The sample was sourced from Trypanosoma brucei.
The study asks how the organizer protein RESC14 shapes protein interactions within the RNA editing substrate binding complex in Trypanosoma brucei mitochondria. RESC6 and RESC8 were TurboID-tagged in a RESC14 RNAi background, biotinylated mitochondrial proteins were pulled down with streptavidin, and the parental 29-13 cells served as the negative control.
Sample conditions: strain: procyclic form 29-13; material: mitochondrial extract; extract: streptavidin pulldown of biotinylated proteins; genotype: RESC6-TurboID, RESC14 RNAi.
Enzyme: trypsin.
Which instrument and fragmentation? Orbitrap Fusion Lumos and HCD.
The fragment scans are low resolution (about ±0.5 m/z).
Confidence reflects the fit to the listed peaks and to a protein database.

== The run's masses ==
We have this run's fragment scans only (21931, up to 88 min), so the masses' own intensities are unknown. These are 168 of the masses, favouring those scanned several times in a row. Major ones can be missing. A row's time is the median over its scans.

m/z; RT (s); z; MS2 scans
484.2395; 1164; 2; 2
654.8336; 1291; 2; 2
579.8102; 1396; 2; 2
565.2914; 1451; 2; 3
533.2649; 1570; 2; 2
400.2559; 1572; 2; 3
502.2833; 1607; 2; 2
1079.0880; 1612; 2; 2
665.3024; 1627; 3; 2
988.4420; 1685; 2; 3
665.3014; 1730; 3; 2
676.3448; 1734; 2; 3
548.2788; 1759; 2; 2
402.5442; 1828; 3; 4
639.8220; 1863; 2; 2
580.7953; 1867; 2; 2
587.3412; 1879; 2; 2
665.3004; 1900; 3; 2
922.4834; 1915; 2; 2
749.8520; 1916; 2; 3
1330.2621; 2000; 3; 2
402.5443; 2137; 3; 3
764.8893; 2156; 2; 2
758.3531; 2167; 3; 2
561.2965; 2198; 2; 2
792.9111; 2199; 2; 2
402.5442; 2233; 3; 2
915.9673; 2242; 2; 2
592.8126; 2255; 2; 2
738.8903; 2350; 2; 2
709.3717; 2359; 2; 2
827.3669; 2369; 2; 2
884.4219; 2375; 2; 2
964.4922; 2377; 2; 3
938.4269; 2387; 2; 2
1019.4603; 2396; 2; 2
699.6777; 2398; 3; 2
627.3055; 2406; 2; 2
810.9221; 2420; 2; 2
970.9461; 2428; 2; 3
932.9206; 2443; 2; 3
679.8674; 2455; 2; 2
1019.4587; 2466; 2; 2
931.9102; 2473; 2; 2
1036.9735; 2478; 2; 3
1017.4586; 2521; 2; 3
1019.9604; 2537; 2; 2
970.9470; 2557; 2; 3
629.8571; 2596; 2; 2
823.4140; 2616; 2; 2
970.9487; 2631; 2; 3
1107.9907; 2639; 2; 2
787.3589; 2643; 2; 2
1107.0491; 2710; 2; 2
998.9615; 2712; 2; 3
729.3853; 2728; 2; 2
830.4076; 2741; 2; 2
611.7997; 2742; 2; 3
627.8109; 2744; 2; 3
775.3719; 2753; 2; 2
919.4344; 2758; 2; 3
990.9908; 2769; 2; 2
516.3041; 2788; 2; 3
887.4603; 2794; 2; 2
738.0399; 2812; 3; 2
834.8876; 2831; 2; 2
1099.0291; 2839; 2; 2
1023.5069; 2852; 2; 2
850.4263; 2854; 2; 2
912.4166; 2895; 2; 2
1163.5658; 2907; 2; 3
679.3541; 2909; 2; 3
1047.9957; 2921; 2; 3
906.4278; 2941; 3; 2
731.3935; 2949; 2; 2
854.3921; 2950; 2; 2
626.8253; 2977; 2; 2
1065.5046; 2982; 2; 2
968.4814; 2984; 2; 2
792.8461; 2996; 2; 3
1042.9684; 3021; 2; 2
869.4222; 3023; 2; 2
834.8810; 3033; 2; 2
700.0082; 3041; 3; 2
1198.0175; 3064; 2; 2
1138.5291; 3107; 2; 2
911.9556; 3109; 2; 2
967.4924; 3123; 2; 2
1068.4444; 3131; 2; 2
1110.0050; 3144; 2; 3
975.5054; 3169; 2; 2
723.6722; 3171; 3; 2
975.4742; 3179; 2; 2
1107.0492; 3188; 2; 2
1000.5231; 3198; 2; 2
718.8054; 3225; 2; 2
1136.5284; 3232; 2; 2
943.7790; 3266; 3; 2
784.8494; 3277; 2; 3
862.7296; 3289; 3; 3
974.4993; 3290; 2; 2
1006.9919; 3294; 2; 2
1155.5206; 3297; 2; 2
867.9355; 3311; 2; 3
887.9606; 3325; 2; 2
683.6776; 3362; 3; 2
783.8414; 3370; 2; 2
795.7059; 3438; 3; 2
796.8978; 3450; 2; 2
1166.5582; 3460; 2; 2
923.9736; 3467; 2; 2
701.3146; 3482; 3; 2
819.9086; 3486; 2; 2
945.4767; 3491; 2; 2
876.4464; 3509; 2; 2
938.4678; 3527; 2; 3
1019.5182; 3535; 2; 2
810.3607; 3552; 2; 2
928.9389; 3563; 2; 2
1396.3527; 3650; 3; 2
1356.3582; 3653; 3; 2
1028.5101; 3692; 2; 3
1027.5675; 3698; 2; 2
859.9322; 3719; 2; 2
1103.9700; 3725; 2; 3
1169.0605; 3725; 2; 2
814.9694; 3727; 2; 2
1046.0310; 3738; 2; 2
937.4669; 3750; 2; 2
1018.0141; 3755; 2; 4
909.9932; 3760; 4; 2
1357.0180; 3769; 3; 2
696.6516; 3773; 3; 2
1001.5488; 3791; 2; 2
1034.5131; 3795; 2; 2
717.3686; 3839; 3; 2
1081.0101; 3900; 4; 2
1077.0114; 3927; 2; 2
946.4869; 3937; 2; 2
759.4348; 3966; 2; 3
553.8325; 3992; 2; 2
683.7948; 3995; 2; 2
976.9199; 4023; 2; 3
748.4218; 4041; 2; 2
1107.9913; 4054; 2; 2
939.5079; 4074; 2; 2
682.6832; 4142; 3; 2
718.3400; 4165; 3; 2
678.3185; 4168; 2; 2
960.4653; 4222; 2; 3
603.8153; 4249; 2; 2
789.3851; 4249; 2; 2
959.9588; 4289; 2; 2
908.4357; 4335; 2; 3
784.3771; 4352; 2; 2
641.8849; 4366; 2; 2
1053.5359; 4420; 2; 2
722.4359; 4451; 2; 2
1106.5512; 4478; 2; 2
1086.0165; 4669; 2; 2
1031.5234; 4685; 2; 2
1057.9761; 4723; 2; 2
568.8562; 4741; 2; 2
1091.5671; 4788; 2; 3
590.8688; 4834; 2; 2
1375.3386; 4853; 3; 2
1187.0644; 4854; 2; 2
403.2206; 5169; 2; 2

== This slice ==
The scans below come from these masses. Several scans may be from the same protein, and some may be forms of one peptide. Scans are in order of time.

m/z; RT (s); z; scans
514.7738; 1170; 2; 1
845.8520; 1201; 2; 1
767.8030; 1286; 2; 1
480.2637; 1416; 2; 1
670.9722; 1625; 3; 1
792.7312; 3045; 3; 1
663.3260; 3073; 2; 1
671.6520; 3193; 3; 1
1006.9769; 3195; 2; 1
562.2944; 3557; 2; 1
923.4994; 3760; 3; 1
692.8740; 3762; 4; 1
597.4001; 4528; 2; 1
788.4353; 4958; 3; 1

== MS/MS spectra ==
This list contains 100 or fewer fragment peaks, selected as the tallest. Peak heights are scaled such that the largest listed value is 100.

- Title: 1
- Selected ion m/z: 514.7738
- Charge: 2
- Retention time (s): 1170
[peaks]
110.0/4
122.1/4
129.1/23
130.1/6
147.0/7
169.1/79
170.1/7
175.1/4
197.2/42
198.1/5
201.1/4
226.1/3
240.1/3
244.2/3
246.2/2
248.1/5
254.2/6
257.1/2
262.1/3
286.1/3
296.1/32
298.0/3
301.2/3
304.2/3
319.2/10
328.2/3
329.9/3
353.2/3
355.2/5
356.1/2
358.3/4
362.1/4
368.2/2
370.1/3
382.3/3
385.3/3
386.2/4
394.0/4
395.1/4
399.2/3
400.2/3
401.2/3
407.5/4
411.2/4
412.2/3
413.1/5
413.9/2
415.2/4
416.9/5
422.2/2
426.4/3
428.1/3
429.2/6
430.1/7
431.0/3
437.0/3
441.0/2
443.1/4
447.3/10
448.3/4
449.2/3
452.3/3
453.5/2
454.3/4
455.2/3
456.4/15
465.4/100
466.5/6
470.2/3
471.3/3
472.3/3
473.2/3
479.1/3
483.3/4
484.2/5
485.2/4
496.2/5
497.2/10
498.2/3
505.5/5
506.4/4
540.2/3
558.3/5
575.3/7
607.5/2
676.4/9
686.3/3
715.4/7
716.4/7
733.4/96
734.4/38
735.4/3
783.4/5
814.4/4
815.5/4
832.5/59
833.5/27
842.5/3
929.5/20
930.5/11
Likeliest peptide: VPVGTQQGDK (confidence 99%)
Protein: Chaperone protein DNAJ, putative (Tb09.211.0330, Q38EC6)
Fragment assignments:
* 129.1 = y(1)-H2O
* 169.1 = a(2)
* 197.2 = b(2)
* 244.2 = y(2)-H2O
* 262.1 = y(2)
* 296.1 = b(3)
* 301.2 = y(3)-H2O
* 319.2 = y(3)
* 353.2 = b(4)
* 429.2 = y(4)-H2O
* 447.3 = y(4)
* 448.3 = y(4)+i
* 454.3 = b(5)
* 456.4 = y(9)-H2O(2+)
* 465.4 = y(9)(2+)
* 575.3 = y(5)
* 676.4 = y(6)
* 715.4 = y(7)-H2O
* 733.4 = y(7)
* 734.4 = y(7)+i
* 814.4 = y(8)-H2O
* 832.5 = y(8)
* 833.5 = y(8)+i
* 929.5 = y(9)
* 930.5 = y(9)+i

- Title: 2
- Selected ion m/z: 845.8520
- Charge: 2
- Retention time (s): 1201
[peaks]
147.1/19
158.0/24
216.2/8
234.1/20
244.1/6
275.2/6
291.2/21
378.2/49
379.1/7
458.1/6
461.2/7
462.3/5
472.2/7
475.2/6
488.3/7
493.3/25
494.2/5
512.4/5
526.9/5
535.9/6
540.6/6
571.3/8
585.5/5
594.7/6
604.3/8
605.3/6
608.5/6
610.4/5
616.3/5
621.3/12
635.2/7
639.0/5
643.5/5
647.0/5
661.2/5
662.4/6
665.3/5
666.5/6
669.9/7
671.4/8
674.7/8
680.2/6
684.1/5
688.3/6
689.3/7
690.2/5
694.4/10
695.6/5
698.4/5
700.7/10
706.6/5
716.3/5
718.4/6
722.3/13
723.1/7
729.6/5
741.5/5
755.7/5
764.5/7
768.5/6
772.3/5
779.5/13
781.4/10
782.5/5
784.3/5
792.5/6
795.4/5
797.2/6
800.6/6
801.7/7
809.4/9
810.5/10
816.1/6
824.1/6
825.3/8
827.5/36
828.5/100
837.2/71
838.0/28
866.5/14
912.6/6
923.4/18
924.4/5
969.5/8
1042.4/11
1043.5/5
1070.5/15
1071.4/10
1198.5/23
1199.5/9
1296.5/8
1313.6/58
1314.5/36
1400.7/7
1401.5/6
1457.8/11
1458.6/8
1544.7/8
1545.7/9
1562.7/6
Likeliest peptide: RC(+57.02)GSC(+57.02)TGSGFQDSGSK (confidence 99%)
Protein: Chaperone protein DNAJ, putative (Tb09.211.0330, Q38EC6)
Fragment assignments:
* 147.1 = y(1)
* 216.2 = y(2)-H2O
* 234.1 = y(2)
* 291.2 = y(3)
* 378.2 = y(4)
* 379.1 = y(4)+i
* 461.2 = b(4)
* 475.2 = y(5)-H2O
* 493.3 = y(5)
* 494.2 = y(5)+i
* 621.3 = y(6) or b(5)
* 694.4 = a(6)
* 722.3 = b(6)
* 768.5 = y(7)
* 779.5 = b(7)
* 825.3 = y(8)
* 837.2 = parent-H2O(2+)
* 866.5 = b(8)
* 912.6 = y(9)
* 923.4 = b(9)
* 924.4 = b(9)+i
* 969.5 = y(10)
* 1070.5 = b(10) or y(11)
* 1198.5 = b(11)
* 1199.5 = b(11)+i
* 1296.5 = b(12)-NH3
* 1313.6 = b(12)
* 1314.5 = b(12)+i
* 1400.7 = b(13)
* 1401.5 = b(13)+i
* 1457.8 = b(14)
* 1458.6 = b(14)+i
* 1544.7 = b(15)
* 1545.7 = b(15)+i

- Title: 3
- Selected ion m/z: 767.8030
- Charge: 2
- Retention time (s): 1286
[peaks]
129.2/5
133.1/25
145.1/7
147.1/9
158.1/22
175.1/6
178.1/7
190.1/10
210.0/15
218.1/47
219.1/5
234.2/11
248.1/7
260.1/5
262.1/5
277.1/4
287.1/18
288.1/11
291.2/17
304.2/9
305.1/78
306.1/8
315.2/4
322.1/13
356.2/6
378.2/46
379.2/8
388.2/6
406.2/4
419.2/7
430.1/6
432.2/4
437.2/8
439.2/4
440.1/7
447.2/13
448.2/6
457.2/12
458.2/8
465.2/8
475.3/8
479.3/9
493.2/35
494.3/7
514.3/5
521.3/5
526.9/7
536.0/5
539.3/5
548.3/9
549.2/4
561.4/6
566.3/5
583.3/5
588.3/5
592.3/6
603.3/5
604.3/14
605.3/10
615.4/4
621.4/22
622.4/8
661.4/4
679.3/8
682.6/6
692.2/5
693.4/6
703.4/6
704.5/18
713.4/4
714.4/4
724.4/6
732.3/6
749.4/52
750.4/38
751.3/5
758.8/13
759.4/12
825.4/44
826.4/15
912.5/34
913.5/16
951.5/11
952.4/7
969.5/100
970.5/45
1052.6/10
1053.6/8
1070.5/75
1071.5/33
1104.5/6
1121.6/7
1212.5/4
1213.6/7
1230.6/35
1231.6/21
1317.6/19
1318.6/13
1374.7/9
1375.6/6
Against scan 2, this peptide measures about 156.10 Da lighter. The peaks in common include scan 2's y(1), y(2), y(3), y(4), y(5), y(8), y(9) and y(10). Shifted by that mass: scan 2's b(4) to 305.1 (b(3) here), b(6) to 566.3 (b(5) here).
Likeliest peptide: C(+57.02)GSC(+57.02)TGSGFQDSGSK (confidence 99%)
Protein: Chaperone protein DNAJ, putative (Tb09.211.0330, Q38EC6)
Fragment assignments:
* 129.2 = y(1)-H2O
* 133.1 = a(1)
* 147.1 = y(1)
* 190.1 = a(2)
* 218.1 = b(2)
* 234.2 = y(2)
* 277.1 = a(3)
* 287.1 = b(3)-H2O
* 291.2 = y(3)
* 305.1 = b(3)
* 378.2 = y(4)
* 379.2 = y(4)+i
* 437.2 = a(4)
* 447.2 = b(4)-H2O
* 465.2 = b(4)
* 475.3 = y(5)-H2O
* 493.2 = y(5)
* 494.3 = y(5)+i
* 536.0 = y(11)(2+)
* 548.3 = b(5)-H2O
* 566.3 = b(5)
* 603.3 = y(6)-H2O
* 604.3 = y(6)-NH3
* 621.4 = y(6)
* 622.4 = y(6)+i
* 692.2 = b(7)-H2O
* 758.8 = parent-H2O(2+)
* 825.4 = y(8)
* 826.4 = y(8)+i
* 912.5 = y(9)
* 913.5 = y(9)+i
* 951.5 = y(10)-H2O
* 969.5 = y(10)
* 970.5 = y(10)+i
* 1052.6 = y(11)-H2O
* 1053.6 = y(11)-H2O+i
* 1070.5 = y(11)
* 1071.5 = y(11)+i
* 1212.5 = y(12)-H2O
* 1213.6 = y(12)-NH3
* 1230.6 = y(12)
* 1231.6 = y(12)+i
* 1317.6 = y(13)
* 1318.6 = y(13)+i
* 1374.7 = y(14)
* 1375.6 = y(14)+i

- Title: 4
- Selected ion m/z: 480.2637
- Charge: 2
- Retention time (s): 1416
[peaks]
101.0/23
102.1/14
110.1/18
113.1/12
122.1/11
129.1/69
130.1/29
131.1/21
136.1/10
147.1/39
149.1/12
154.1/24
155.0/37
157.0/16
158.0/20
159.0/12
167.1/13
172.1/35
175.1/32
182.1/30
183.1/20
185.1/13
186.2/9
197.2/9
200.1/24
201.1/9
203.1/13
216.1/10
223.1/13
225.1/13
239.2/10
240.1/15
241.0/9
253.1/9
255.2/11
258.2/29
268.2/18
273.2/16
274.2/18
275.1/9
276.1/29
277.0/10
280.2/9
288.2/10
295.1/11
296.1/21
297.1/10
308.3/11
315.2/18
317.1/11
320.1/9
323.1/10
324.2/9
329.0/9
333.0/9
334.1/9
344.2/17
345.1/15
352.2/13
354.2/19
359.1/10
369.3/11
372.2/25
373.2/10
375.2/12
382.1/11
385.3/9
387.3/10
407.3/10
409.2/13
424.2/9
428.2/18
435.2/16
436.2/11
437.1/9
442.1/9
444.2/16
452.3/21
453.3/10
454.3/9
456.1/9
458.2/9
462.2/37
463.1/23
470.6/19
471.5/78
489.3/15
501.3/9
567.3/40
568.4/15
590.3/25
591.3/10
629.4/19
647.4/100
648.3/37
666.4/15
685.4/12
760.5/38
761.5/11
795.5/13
Likeliest peptide: QAIGTNVEK (confidence 99%)
Protein: Uncharacterized protein (Tb11.02.5570, Q384P8)
Fragment assignments:
* 101.0 = a(1)
* 129.1 = y(1)-H2O
* 147.1 = y(1)
* 172.1 = a(2)
* 182.1 = b(2)-H2O
* 200.1 = b(2)
* 258.2 = y(2)-H2O
* 276.1 = y(2)
* 352.2 = b(4)-H2O
* 375.2 = y(3)
* 471.5 = parent-H2O(2+)
* 489.3 = y(4)
* 567.3 = b(6)-H2O
* 568.4 = b(6)-H2O+i
* 590.3 = y(5)
* 591.3 = y(5)+i
* 647.4 = y(6)
* 648.3 = y(6)+i
* 760.5 = y(7)
* 761.5 = y(7)+i
* 795.5 = b(8)-H2O

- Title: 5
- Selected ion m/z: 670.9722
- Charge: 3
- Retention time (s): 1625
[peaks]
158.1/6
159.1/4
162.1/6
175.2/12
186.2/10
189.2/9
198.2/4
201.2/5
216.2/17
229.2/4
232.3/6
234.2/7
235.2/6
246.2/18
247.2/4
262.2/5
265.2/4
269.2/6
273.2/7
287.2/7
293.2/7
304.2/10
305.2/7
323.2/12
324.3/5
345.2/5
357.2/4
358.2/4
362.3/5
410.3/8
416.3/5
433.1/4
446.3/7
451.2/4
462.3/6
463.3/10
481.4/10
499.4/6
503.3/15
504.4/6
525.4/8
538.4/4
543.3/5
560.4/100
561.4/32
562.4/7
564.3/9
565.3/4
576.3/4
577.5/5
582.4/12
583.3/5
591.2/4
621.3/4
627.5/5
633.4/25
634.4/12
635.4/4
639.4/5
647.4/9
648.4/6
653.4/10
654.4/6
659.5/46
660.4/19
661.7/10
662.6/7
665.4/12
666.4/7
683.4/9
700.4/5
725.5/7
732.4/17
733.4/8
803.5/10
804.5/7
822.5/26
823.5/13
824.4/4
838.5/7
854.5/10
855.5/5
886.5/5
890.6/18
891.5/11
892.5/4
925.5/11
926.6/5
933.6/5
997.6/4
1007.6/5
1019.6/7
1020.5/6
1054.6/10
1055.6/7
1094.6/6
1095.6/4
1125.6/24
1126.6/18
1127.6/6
Likeliest peptide: SSAGAEGGVTSSQPWLC(+57.02)C(+57.02)R picked at isotope +1 (confidence 90%)
Protein: Uncharacterized protein (Tb08.10K10.740, Q57YR5)
Fragment assignments:
* 175.2 = y(1) or b(2)
* 246.2 = b(3)
* 503.3 = b(6)
* 504.4 = b(6)+i
* 560.4 = b(13)(2+) or b(7)
* 838.5 = b(17)(2+)
* 854.5 = y(15)(2+)
* 886.5 = b(11)-H2O
* 891.5 = y(6)
* 892.5 = y(6)+i
* 1019.6 = y(7)
* 1020.5 = y(7)+i

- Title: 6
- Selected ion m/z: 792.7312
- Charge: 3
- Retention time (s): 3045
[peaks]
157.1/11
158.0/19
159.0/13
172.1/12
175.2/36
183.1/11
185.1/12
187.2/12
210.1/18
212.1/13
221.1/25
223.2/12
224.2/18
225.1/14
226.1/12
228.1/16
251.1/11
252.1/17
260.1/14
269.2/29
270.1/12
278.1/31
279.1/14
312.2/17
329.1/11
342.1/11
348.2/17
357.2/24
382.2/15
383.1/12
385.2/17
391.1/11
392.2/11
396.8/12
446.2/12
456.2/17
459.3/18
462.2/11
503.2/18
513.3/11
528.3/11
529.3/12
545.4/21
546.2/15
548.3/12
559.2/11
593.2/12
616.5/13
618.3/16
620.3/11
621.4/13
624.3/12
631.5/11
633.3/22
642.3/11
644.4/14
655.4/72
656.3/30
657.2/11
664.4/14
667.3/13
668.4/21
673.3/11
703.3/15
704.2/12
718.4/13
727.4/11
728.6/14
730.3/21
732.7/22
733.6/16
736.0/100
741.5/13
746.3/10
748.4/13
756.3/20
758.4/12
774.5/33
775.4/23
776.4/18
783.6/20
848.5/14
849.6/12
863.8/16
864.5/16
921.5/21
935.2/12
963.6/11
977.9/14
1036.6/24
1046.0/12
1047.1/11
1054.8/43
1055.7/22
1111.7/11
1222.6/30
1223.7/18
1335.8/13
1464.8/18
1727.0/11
Likeliest peptide: NGPPGNLYVEISVDEHPVFHR (confidence 99%)
Protein: Chaperone protein DNAJ, putative (Tb09.211.0330, Q38EC6)
Fragment assignments:
* 172.1 = b(2)
* 175.2 = y(1)
* 251.1 = b(3)-H2O
* 269.2 = b(3)
* 312.2 = y(2)
* 396.8 = y(6)(2+)
* 459.3 = y(3)
* 621.4 = b(12)(2+)
* 633.3 = b(7)-NH3
* 655.4 = y(5)
* 656.3 = y(5)+i
* 668.4 = y(11)(2+)
* 728.6 = b(14)(2+)
* 736.0 = y(19)(3+)
* 774.5 = y(6)-H2O
* 921.5 = y(7)
* 1036.6 = y(8)
* 1054.8 = y(18)(2+)
* 1222.6 = y(10)
* 1335.8 = y(11)
* 1464.8 = y(12)
* 1727.0 = y(14)

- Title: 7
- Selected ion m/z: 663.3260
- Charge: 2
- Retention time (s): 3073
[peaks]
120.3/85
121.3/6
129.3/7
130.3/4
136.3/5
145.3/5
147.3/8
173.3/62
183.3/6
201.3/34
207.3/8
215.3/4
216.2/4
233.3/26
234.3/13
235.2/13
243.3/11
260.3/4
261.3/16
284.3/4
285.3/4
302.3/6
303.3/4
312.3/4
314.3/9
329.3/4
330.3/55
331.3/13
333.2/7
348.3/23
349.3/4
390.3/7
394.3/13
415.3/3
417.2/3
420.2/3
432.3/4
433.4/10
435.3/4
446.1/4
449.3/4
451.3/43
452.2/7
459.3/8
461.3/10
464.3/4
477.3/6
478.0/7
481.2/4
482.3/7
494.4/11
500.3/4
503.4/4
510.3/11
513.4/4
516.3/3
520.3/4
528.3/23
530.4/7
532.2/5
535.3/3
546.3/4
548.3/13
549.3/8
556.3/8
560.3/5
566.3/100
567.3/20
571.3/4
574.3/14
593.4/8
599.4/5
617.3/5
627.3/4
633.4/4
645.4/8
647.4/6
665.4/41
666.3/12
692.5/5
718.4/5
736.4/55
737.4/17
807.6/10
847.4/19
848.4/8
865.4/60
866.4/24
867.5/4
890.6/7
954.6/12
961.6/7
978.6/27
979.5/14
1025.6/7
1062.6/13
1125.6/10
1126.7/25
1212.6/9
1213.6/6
Likeliest peptide: LSFLEAVN(+0.98)GC(+57.02)SK (confidence 98%)
Protein: Chaperone protein DNAJ, putative (Tb09.211.0330, Q38EC6)
Fragment assignments:
* 120.3 = imm F
* 129.3 = y(1)-H2O
* 147.3 = y(1)
* 173.3 = a(2)
* 183.3 = b(2)-H2O
* 201.3 = b(2)
* 234.3 = y(2)
* 330.3 = b(3)-H2O
* 333.2 = y(6)(2+)
* 348.3 = b(3)
* 394.3 = y(3)
* 433.4 = a(4) or y(8)(2+)
* 451.3 = y(4)
* 452.2 = y(4)+i
* 461.3 = b(4)
* 548.3 = y(5)-H2O
* 566.3 = y(5)
* 567.3 = y(5)+i
* 647.4 = y(6)-H2O
* 665.4 = y(6)
* 666.3 = y(6)+i
* 718.4 = y(7)-H2O
* 736.4 = y(7)
* 737.4 = y(7)+i
* 847.4 = y(8)-H2O
* 865.4 = y(8)
* 866.4 = y(8)+i
* 961.6 = y(9)-NH3
* 978.6 = y(9)
* 979.5 = y(9)+i
* 1125.6 = y(10)
* 1212.6 = y(11)
* 1213.6 = y(11)+i

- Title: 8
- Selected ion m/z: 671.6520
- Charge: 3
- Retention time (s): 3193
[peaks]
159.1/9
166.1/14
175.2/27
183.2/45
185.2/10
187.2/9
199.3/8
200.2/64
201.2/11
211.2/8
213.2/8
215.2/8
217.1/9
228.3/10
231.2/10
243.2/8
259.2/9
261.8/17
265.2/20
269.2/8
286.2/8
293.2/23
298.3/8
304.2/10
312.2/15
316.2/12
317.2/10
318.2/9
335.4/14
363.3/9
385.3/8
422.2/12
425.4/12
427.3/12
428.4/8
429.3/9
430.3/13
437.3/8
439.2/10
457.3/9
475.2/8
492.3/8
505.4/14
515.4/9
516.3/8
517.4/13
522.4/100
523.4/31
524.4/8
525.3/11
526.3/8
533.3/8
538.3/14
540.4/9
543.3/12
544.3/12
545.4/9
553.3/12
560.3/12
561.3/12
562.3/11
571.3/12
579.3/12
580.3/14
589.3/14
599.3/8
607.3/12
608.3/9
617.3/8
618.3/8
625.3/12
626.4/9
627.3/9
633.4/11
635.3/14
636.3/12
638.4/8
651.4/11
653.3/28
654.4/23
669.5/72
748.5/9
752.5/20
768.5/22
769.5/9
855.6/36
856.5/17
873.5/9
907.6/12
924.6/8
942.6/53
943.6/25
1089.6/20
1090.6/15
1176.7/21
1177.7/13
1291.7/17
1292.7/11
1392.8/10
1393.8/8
Likeliest peptide: AQYEETDSFSSVFPLHR (confidence 99%)
Protein: Uncharacterized protein (Tb11.02.5570, Q384P8)
Fragment assignments:
* 175.2 = y(1)
* 183.2 = b(2)-NH3
* 200.2 = b(2)
* 213.2 = y(3)(2+)
* 261.8 = y(4)(2+)
* 312.2 = y(2)
* 363.3 = b(3)
* 425.4 = y(3)
* 475.2 = b(4)-NH3
* 492.3 = b(4)
* 505.4 = y(4)-NH3
* 522.4 = y(4)
* 523.4 = y(4)+i
* 651.4 = y(5)-H2O
* 669.5 = y(5)
* 768.5 = y(6)
* 769.5 = y(6)+i
* 855.6 = y(7)
* 856.5 = y(7)+i
* 907.6 = y(15)(2+)
* 942.6 = y(8)
* 943.6 = y(8)+i
* 1089.6 = y(9)
* 1090.6 = y(9)+i
* 1176.7 = y(10)
* 1177.7 = y(10)+i
* 1291.7 = y(11)
* 1292.7 = y(11)+i
* 1392.8 = y(12)
* 1393.8 = y(12)+i

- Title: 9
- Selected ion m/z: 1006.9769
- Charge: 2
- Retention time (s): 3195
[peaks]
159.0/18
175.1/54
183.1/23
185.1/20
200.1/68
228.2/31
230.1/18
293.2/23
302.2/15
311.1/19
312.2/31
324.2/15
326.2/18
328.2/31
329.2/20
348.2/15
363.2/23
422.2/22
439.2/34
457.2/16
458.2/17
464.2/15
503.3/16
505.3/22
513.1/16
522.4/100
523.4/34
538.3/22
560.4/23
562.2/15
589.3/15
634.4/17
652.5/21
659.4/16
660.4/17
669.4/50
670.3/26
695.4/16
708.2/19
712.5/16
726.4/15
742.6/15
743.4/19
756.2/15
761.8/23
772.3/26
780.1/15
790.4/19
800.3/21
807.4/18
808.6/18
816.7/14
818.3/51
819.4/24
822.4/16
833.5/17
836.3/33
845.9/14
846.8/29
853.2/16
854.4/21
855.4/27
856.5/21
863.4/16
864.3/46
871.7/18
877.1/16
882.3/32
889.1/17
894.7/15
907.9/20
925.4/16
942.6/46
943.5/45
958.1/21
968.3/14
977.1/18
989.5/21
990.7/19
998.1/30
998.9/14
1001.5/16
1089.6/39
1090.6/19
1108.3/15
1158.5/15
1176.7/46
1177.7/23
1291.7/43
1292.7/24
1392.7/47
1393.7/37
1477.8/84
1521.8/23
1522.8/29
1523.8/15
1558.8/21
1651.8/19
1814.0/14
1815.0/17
The same neutral mass as scan 8, at another charge and at about the same time. Shared peaks include that scan's y(4), y(5), y(7), y(8), y(9), y(10), y(11) and y(12).
Likeliest peptide: AQYEETDSFSSVFPLHR (confidence 99%)
Protein: Uncharacterized protein (Tb11.02.5570, Q384P8)
Fragment assignments:
* 175.1 = y(1)
* 183.1 = b(2)-NH3
* 200.1 = b(2)
* 312.2 = y(2)
* 363.2 = b(3)
* 464.2 = a(4)
* 505.3 = y(4)-NH3
* 522.4 = y(4)
* 523.4 = y(4)+i
* 669.4 = y(5)
* 670.3 = y(5)+i
* 855.4 = y(7)
* 942.6 = y(8)
* 998.1 = parent-H2O(2+)
* 1089.6 = y(9)
* 1090.6 = y(9)+i
* 1158.5 = b(10)
* 1176.7 = y(10)
* 1177.7 = y(10)+i
* 1291.7 = y(11)
* 1292.7 = y(11)+i
* 1392.7 = y(12)
* 1393.7 = y(12)+i
* 1521.8 = y(13)
* 1814.0 = y(15)
* 1815.0 = y(15)+i

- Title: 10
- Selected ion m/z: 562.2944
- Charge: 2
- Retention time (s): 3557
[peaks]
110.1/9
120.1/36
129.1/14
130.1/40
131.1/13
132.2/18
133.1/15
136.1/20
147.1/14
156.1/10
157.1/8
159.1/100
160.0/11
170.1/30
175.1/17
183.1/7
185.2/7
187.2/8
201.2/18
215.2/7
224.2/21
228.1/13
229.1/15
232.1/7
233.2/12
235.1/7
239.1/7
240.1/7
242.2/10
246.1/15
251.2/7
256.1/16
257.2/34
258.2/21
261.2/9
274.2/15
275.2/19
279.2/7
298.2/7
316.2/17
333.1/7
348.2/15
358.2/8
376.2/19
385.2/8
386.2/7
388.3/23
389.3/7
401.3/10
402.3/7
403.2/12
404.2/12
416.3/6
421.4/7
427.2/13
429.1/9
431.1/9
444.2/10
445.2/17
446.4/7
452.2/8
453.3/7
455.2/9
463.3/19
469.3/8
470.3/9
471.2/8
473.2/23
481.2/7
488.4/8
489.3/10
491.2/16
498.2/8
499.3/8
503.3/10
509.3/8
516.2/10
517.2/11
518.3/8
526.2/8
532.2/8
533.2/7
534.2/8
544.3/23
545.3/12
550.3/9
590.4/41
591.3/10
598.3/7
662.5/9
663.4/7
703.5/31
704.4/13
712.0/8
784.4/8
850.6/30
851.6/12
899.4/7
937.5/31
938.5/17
Likeliest peptide: WSFLSDLQK (confidence 99%)
Protein: Uncharacterized protein (Tb11.02.5570, Q384P8)
Fragment assignments:
* 120.1 = imm F
* 129.1 = y(1)-H2O
* 130.1 = y(1)-NH3
* 147.1 = y(1)
* 246.1 = a(2)
* 256.1 = b(2)-H2O
* 257.2 = y(2)-H2O
* 274.2 = b(2)
* 275.2 = y(2)
* 388.3 = y(3)
* 389.3 = y(3)+i
* 403.2 = b(3)-H2O
* 469.3 = y(8)(2+)
* 503.3 = y(4)
* 516.2 = b(4)-H2O
* 534.2 = b(4)
* 590.4 = y(5)
* 591.3 = y(5)+i
* 703.5 = y(6)
* 704.4 = y(6)+i
* 850.6 = y(7)
* 851.6 = y(7)+i
* 937.5 = y(8)
* 938.5 = y(8)+i

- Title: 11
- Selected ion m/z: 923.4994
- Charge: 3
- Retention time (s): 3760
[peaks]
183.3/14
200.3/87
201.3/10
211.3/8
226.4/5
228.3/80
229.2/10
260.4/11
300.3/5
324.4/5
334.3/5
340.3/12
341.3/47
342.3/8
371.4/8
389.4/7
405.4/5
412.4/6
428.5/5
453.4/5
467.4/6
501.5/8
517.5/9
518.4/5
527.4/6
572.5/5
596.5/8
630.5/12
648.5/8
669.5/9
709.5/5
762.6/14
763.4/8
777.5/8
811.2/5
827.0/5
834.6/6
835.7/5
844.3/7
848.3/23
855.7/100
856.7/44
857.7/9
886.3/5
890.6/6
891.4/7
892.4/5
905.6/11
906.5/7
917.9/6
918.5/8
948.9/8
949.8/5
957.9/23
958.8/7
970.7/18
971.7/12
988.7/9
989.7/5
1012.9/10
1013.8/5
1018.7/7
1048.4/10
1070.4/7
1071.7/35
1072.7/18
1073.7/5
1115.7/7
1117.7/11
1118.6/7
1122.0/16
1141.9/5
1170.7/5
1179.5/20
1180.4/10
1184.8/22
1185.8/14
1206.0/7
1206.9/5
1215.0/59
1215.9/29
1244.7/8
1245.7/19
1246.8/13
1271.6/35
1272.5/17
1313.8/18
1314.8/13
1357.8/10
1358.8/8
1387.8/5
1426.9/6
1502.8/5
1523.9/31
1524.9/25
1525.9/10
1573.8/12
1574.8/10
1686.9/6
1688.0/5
Likeliest peptide: NLIADFAKDEKPLELTDPQLQELK (confidence 99%)
Protein: Chaperone protein DNAJ, putative (Tb09.211.0330, Q38EC6)
Fragment assignments:
* 200.3 = a(2)
* 211.3 = b(2)-NH3
* 228.3 = b(2)
* 260.4 = y(2)
* 324.4 = b(3)-NH3
* 341.3 = b(3)
* 371.4 = y(3)-H2O
* 389.4 = y(3)
* 412.4 = b(4)
* 517.5 = y(4)
* 527.4 = b(5)
* 630.5 = y(5)
* 762.6 = y(13)(2+)
* 855.7 = y(7)
* 856.7 = y(7)+i
* 948.9 = y(16)(2+) or b(17)-H2O(2+)
* 957.9 = b(17)(2+)
* 970.7 = y(8)
* 971.7 = y(8)+i
* 988.7 = b(9)
* 989.7 = b(9)+i
* 1012.9 = y(17)(2+)
* 1048.4 = y(18)(2+)
* 1070.4 = b(19)(2+)
* 1071.7 = y(9)
* 1072.7 = y(9)+i
* 1117.7 = b(10)
* 1118.6 = b(10)+i
* 1122.0 = y(19)(2+)
* 1179.5 = y(20)(2+)
* 1184.8 = y(10)
* 1185.8 = y(10)+i
* 1215.0 = y(21)(2+)
* 1245.7 = b(11)
* 1246.8 = b(11)+i
* 1271.6 = y(22)(2+)
* 1313.8 = y(11)
* 1314.8 = y(11)+i
* 1426.9 = y(12)
* 1523.9 = y(13)
* 1524.9 = y(13)+i

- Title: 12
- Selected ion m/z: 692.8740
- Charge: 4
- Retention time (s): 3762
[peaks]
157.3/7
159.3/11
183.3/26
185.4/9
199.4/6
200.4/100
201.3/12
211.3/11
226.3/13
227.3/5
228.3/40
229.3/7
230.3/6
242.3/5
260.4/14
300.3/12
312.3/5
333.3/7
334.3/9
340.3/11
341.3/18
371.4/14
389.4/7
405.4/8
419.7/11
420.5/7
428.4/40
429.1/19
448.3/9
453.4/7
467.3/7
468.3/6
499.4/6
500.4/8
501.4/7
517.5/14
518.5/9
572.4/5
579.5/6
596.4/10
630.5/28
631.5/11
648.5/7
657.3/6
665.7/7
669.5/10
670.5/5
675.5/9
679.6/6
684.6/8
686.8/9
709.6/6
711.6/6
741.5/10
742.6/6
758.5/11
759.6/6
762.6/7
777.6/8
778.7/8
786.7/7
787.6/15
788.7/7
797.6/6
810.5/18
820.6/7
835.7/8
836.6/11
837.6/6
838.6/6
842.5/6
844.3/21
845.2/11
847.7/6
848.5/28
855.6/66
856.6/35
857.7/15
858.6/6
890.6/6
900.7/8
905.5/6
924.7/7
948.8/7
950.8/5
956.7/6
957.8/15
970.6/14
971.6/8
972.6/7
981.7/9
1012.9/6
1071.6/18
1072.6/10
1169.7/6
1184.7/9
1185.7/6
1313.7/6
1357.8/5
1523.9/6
Same neutral mass as scan 11, at another charge and at about the same time. Recurring here: scan 11's y(7), y(8), y(9), y(10), y(11), y(13), y(13)(2+) and y(17)(2+).
Likeliest peptide: NLIADFAKDEKPLELTDPQLQELK (confidence 99%)
Protein: Chaperone protein DNAJ, putative (Tb09.211.0330, Q38EC6)
Fragment assignments:
* 200.4 = a(2)
* 228.3 = b(2)
* 242.3 = y(2)-H2O
* 260.4 = y(2)
* 341.3 = b(3)
* 371.4 = y(3)-H2O
* 389.4 = y(3)
* 428.4 = y(7)(2+)
* 500.4 = y(4)-NH3
* 517.5 = y(4)
* 630.5 = y(5)
* 631.5 = y(5)+i
* 675.5 = y(17)(3+)
* 741.5 = y(6)-NH3
* 742.6 = y(6)-NH3+i
* 758.5 = y(6)
* 759.6 = y(6)+i
* 762.6 = y(13)(2+)
* 810.5 = y(21)(3+)
* 855.6 = y(7)
* 856.6 = y(7)+i
* 957.8 = b(17)(2+)
* 970.6 = y(8)
* 1012.9 = y(17)(2+)
* 1071.6 = y(9)
* 1072.6 = y(9)+i
* 1184.7 = y(10)
* 1185.7 = y(10)+i
* 1313.7 = y(11)
* 1523.9 = y(13)

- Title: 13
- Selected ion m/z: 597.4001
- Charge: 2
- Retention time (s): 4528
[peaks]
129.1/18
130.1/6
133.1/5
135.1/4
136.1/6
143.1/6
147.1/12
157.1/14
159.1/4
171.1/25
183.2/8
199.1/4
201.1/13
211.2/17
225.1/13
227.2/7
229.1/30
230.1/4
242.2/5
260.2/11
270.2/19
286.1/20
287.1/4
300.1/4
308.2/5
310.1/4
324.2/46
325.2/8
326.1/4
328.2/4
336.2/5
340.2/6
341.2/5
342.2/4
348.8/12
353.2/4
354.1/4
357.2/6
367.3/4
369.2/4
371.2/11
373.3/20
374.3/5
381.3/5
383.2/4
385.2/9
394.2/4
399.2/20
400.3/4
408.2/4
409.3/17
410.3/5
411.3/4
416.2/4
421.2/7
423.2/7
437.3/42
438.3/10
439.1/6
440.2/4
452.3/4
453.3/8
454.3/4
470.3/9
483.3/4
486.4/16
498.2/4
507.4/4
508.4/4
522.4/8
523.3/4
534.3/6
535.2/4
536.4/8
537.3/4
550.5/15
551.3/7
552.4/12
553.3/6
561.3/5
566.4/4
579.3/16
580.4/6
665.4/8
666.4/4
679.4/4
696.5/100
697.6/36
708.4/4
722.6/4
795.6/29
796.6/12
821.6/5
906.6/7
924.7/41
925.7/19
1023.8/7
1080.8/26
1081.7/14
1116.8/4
Likeliest peptide: LGVEVPLLLLK (confidence 99%)
Protein: Uncharacterized protein (Tb10.406.0630, Q389U7)
Fragment assignments:
* 129.1 = y(1)-H2O
* 143.1 = a(2)
* 147.1 = y(1)
* 171.1 = b(2)
* 260.2 = y(2)
* 270.2 = b(3)
* 348.8 = y(6)(2+)
* 371.2 = a(4)
* 373.3 = y(3)
* 374.3 = y(3)+i
* 381.3 = b(4)-H2O
* 399.2 = b(4)
* 400.3 = b(4)+i
* 470.3 = a(5)
* 486.4 = y(4)
* 498.2 = b(5)
* 696.5 = y(6)
* 697.6 = y(6)+i
* 708.4 = b(7)
* 795.6 = y(7)
* 796.6 = y(7)+i
* 821.6 = b(8)
* 924.7 = y(8)
* 925.7 = y(8)+i
* 1080.8 = y(10)
* 1081.7 = y(10)+i

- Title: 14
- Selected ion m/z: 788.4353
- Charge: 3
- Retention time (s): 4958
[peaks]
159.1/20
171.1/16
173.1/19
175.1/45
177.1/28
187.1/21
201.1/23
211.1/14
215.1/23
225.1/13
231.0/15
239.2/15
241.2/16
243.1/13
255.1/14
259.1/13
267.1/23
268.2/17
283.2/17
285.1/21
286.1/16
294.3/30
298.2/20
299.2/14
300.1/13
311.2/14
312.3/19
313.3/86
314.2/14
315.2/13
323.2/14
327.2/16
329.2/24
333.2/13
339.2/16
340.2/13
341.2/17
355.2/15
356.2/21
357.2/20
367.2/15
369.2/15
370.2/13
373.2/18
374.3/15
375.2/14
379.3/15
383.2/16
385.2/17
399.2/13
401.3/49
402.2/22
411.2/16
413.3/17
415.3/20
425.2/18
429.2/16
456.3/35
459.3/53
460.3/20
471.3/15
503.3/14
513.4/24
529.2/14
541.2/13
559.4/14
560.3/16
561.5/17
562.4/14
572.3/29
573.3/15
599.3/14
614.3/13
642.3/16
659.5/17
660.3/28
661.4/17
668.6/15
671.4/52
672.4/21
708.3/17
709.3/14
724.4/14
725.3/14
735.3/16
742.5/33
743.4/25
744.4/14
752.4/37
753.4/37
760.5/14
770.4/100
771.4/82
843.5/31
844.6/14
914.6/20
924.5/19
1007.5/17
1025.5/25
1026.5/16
Likeliest peptide: EGC(+57.02)DIHVITPITLATAVLGGAVR (confidence 99%)
Protein: Chaperone protein DNAJ, putative (Tb09.211.0330, Q38EC6)
Fragment assignments:
* 159.1 = a(2)
* 175.1 = y(1)
* 187.1 = b(2)
* 329.2 = b(3)-H2O
* 402.2 = y(4)
* 459.3 = y(5)
* 460.3 = y(5)+i
* 513.4 = b(9)(2+)
* 572.3 = y(6)
* 671.4 = y(7)
* 672.4 = y(7)+i
* 742.5 = y(8)
* 843.5 = y(9)
* 844.6 = y(9)+i
* 914.6 = y(10)
* 924.5 = b(8)
* 1007.5 = b(9)-H2O
* 1025.5 = b(9)
* 1026.5 = b(9)+i

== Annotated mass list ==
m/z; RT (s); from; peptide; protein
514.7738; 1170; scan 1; VPVGTQQGDK; Chaperone protein DNAJ, putative (Q38EC6)
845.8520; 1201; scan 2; RC(+57.02)GSC(+57.02)TGSGFQDSGSK; Chaperone protein DNAJ, putative (Q38EC6)
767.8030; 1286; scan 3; C(+57.02)GSC(+57.02)TGSGFQDSGSK; Chaperone protein DNAJ, putative (Q38EC6)
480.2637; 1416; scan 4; QAIGTNVEK; Uncharacterized protein (Q384P8)
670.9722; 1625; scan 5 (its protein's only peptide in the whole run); SSAGAEGGVTSSQPWLC(+57.02)C(+57.02)R picked at isotope +1; Tb08.10K10.740 (rests on one peptide)
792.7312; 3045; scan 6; NGPPGNLYVEISVDEHPVFHR; Chaperone protein DNAJ, putative (Q38EC6)
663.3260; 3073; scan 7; LSFLEAVN(+0.98)GC(+57.02)SK; Chaperone protein DNAJ, putative (Q38EC6)
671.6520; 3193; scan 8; AQYEETDSFSSVFPLHR; Uncharacterized protein (Q384P8)
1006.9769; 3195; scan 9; AQYEETDSFSSVFPLHR; Uncharacterized protein (Q384P8)
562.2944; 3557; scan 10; WSFLSDLQK; Uncharacterized protein (Q384P8)
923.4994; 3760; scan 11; NLIADFAKDEKPLELTDPQLQELK; Chaperone protein DNAJ, putative (Q38EC6)
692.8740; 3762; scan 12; NLIADFAKDEKPLELTDPQLQELK; Chaperone protein DNAJ, putative (Q38EC6)
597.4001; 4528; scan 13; LGVEVPLLLLK; Uncharacterized protein (Q389U7)
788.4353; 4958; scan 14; EGC(+57.02)DIHVITPITLATAVLGGAVR; Chaperone protein DNAJ, putative (Q38EC6)

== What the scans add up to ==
- Scans 1, 2, 3, 6, 7, 11, 12 and 14: 7 peptides of Chaperone protein DNAJ, putative (Tb09.211.0330, Q38EC6). These scans cover residues 86-97, 106-121, 201-244, 256-265 and 302-325 of its 334 residues.
- Scans 4, 8, 9 and 10: 3 peptides of Uncharacterized protein (Tb11.02.5570, Q384P8). These scans cover residues 92-100, 409-417 and 480-496 of its 610 residues.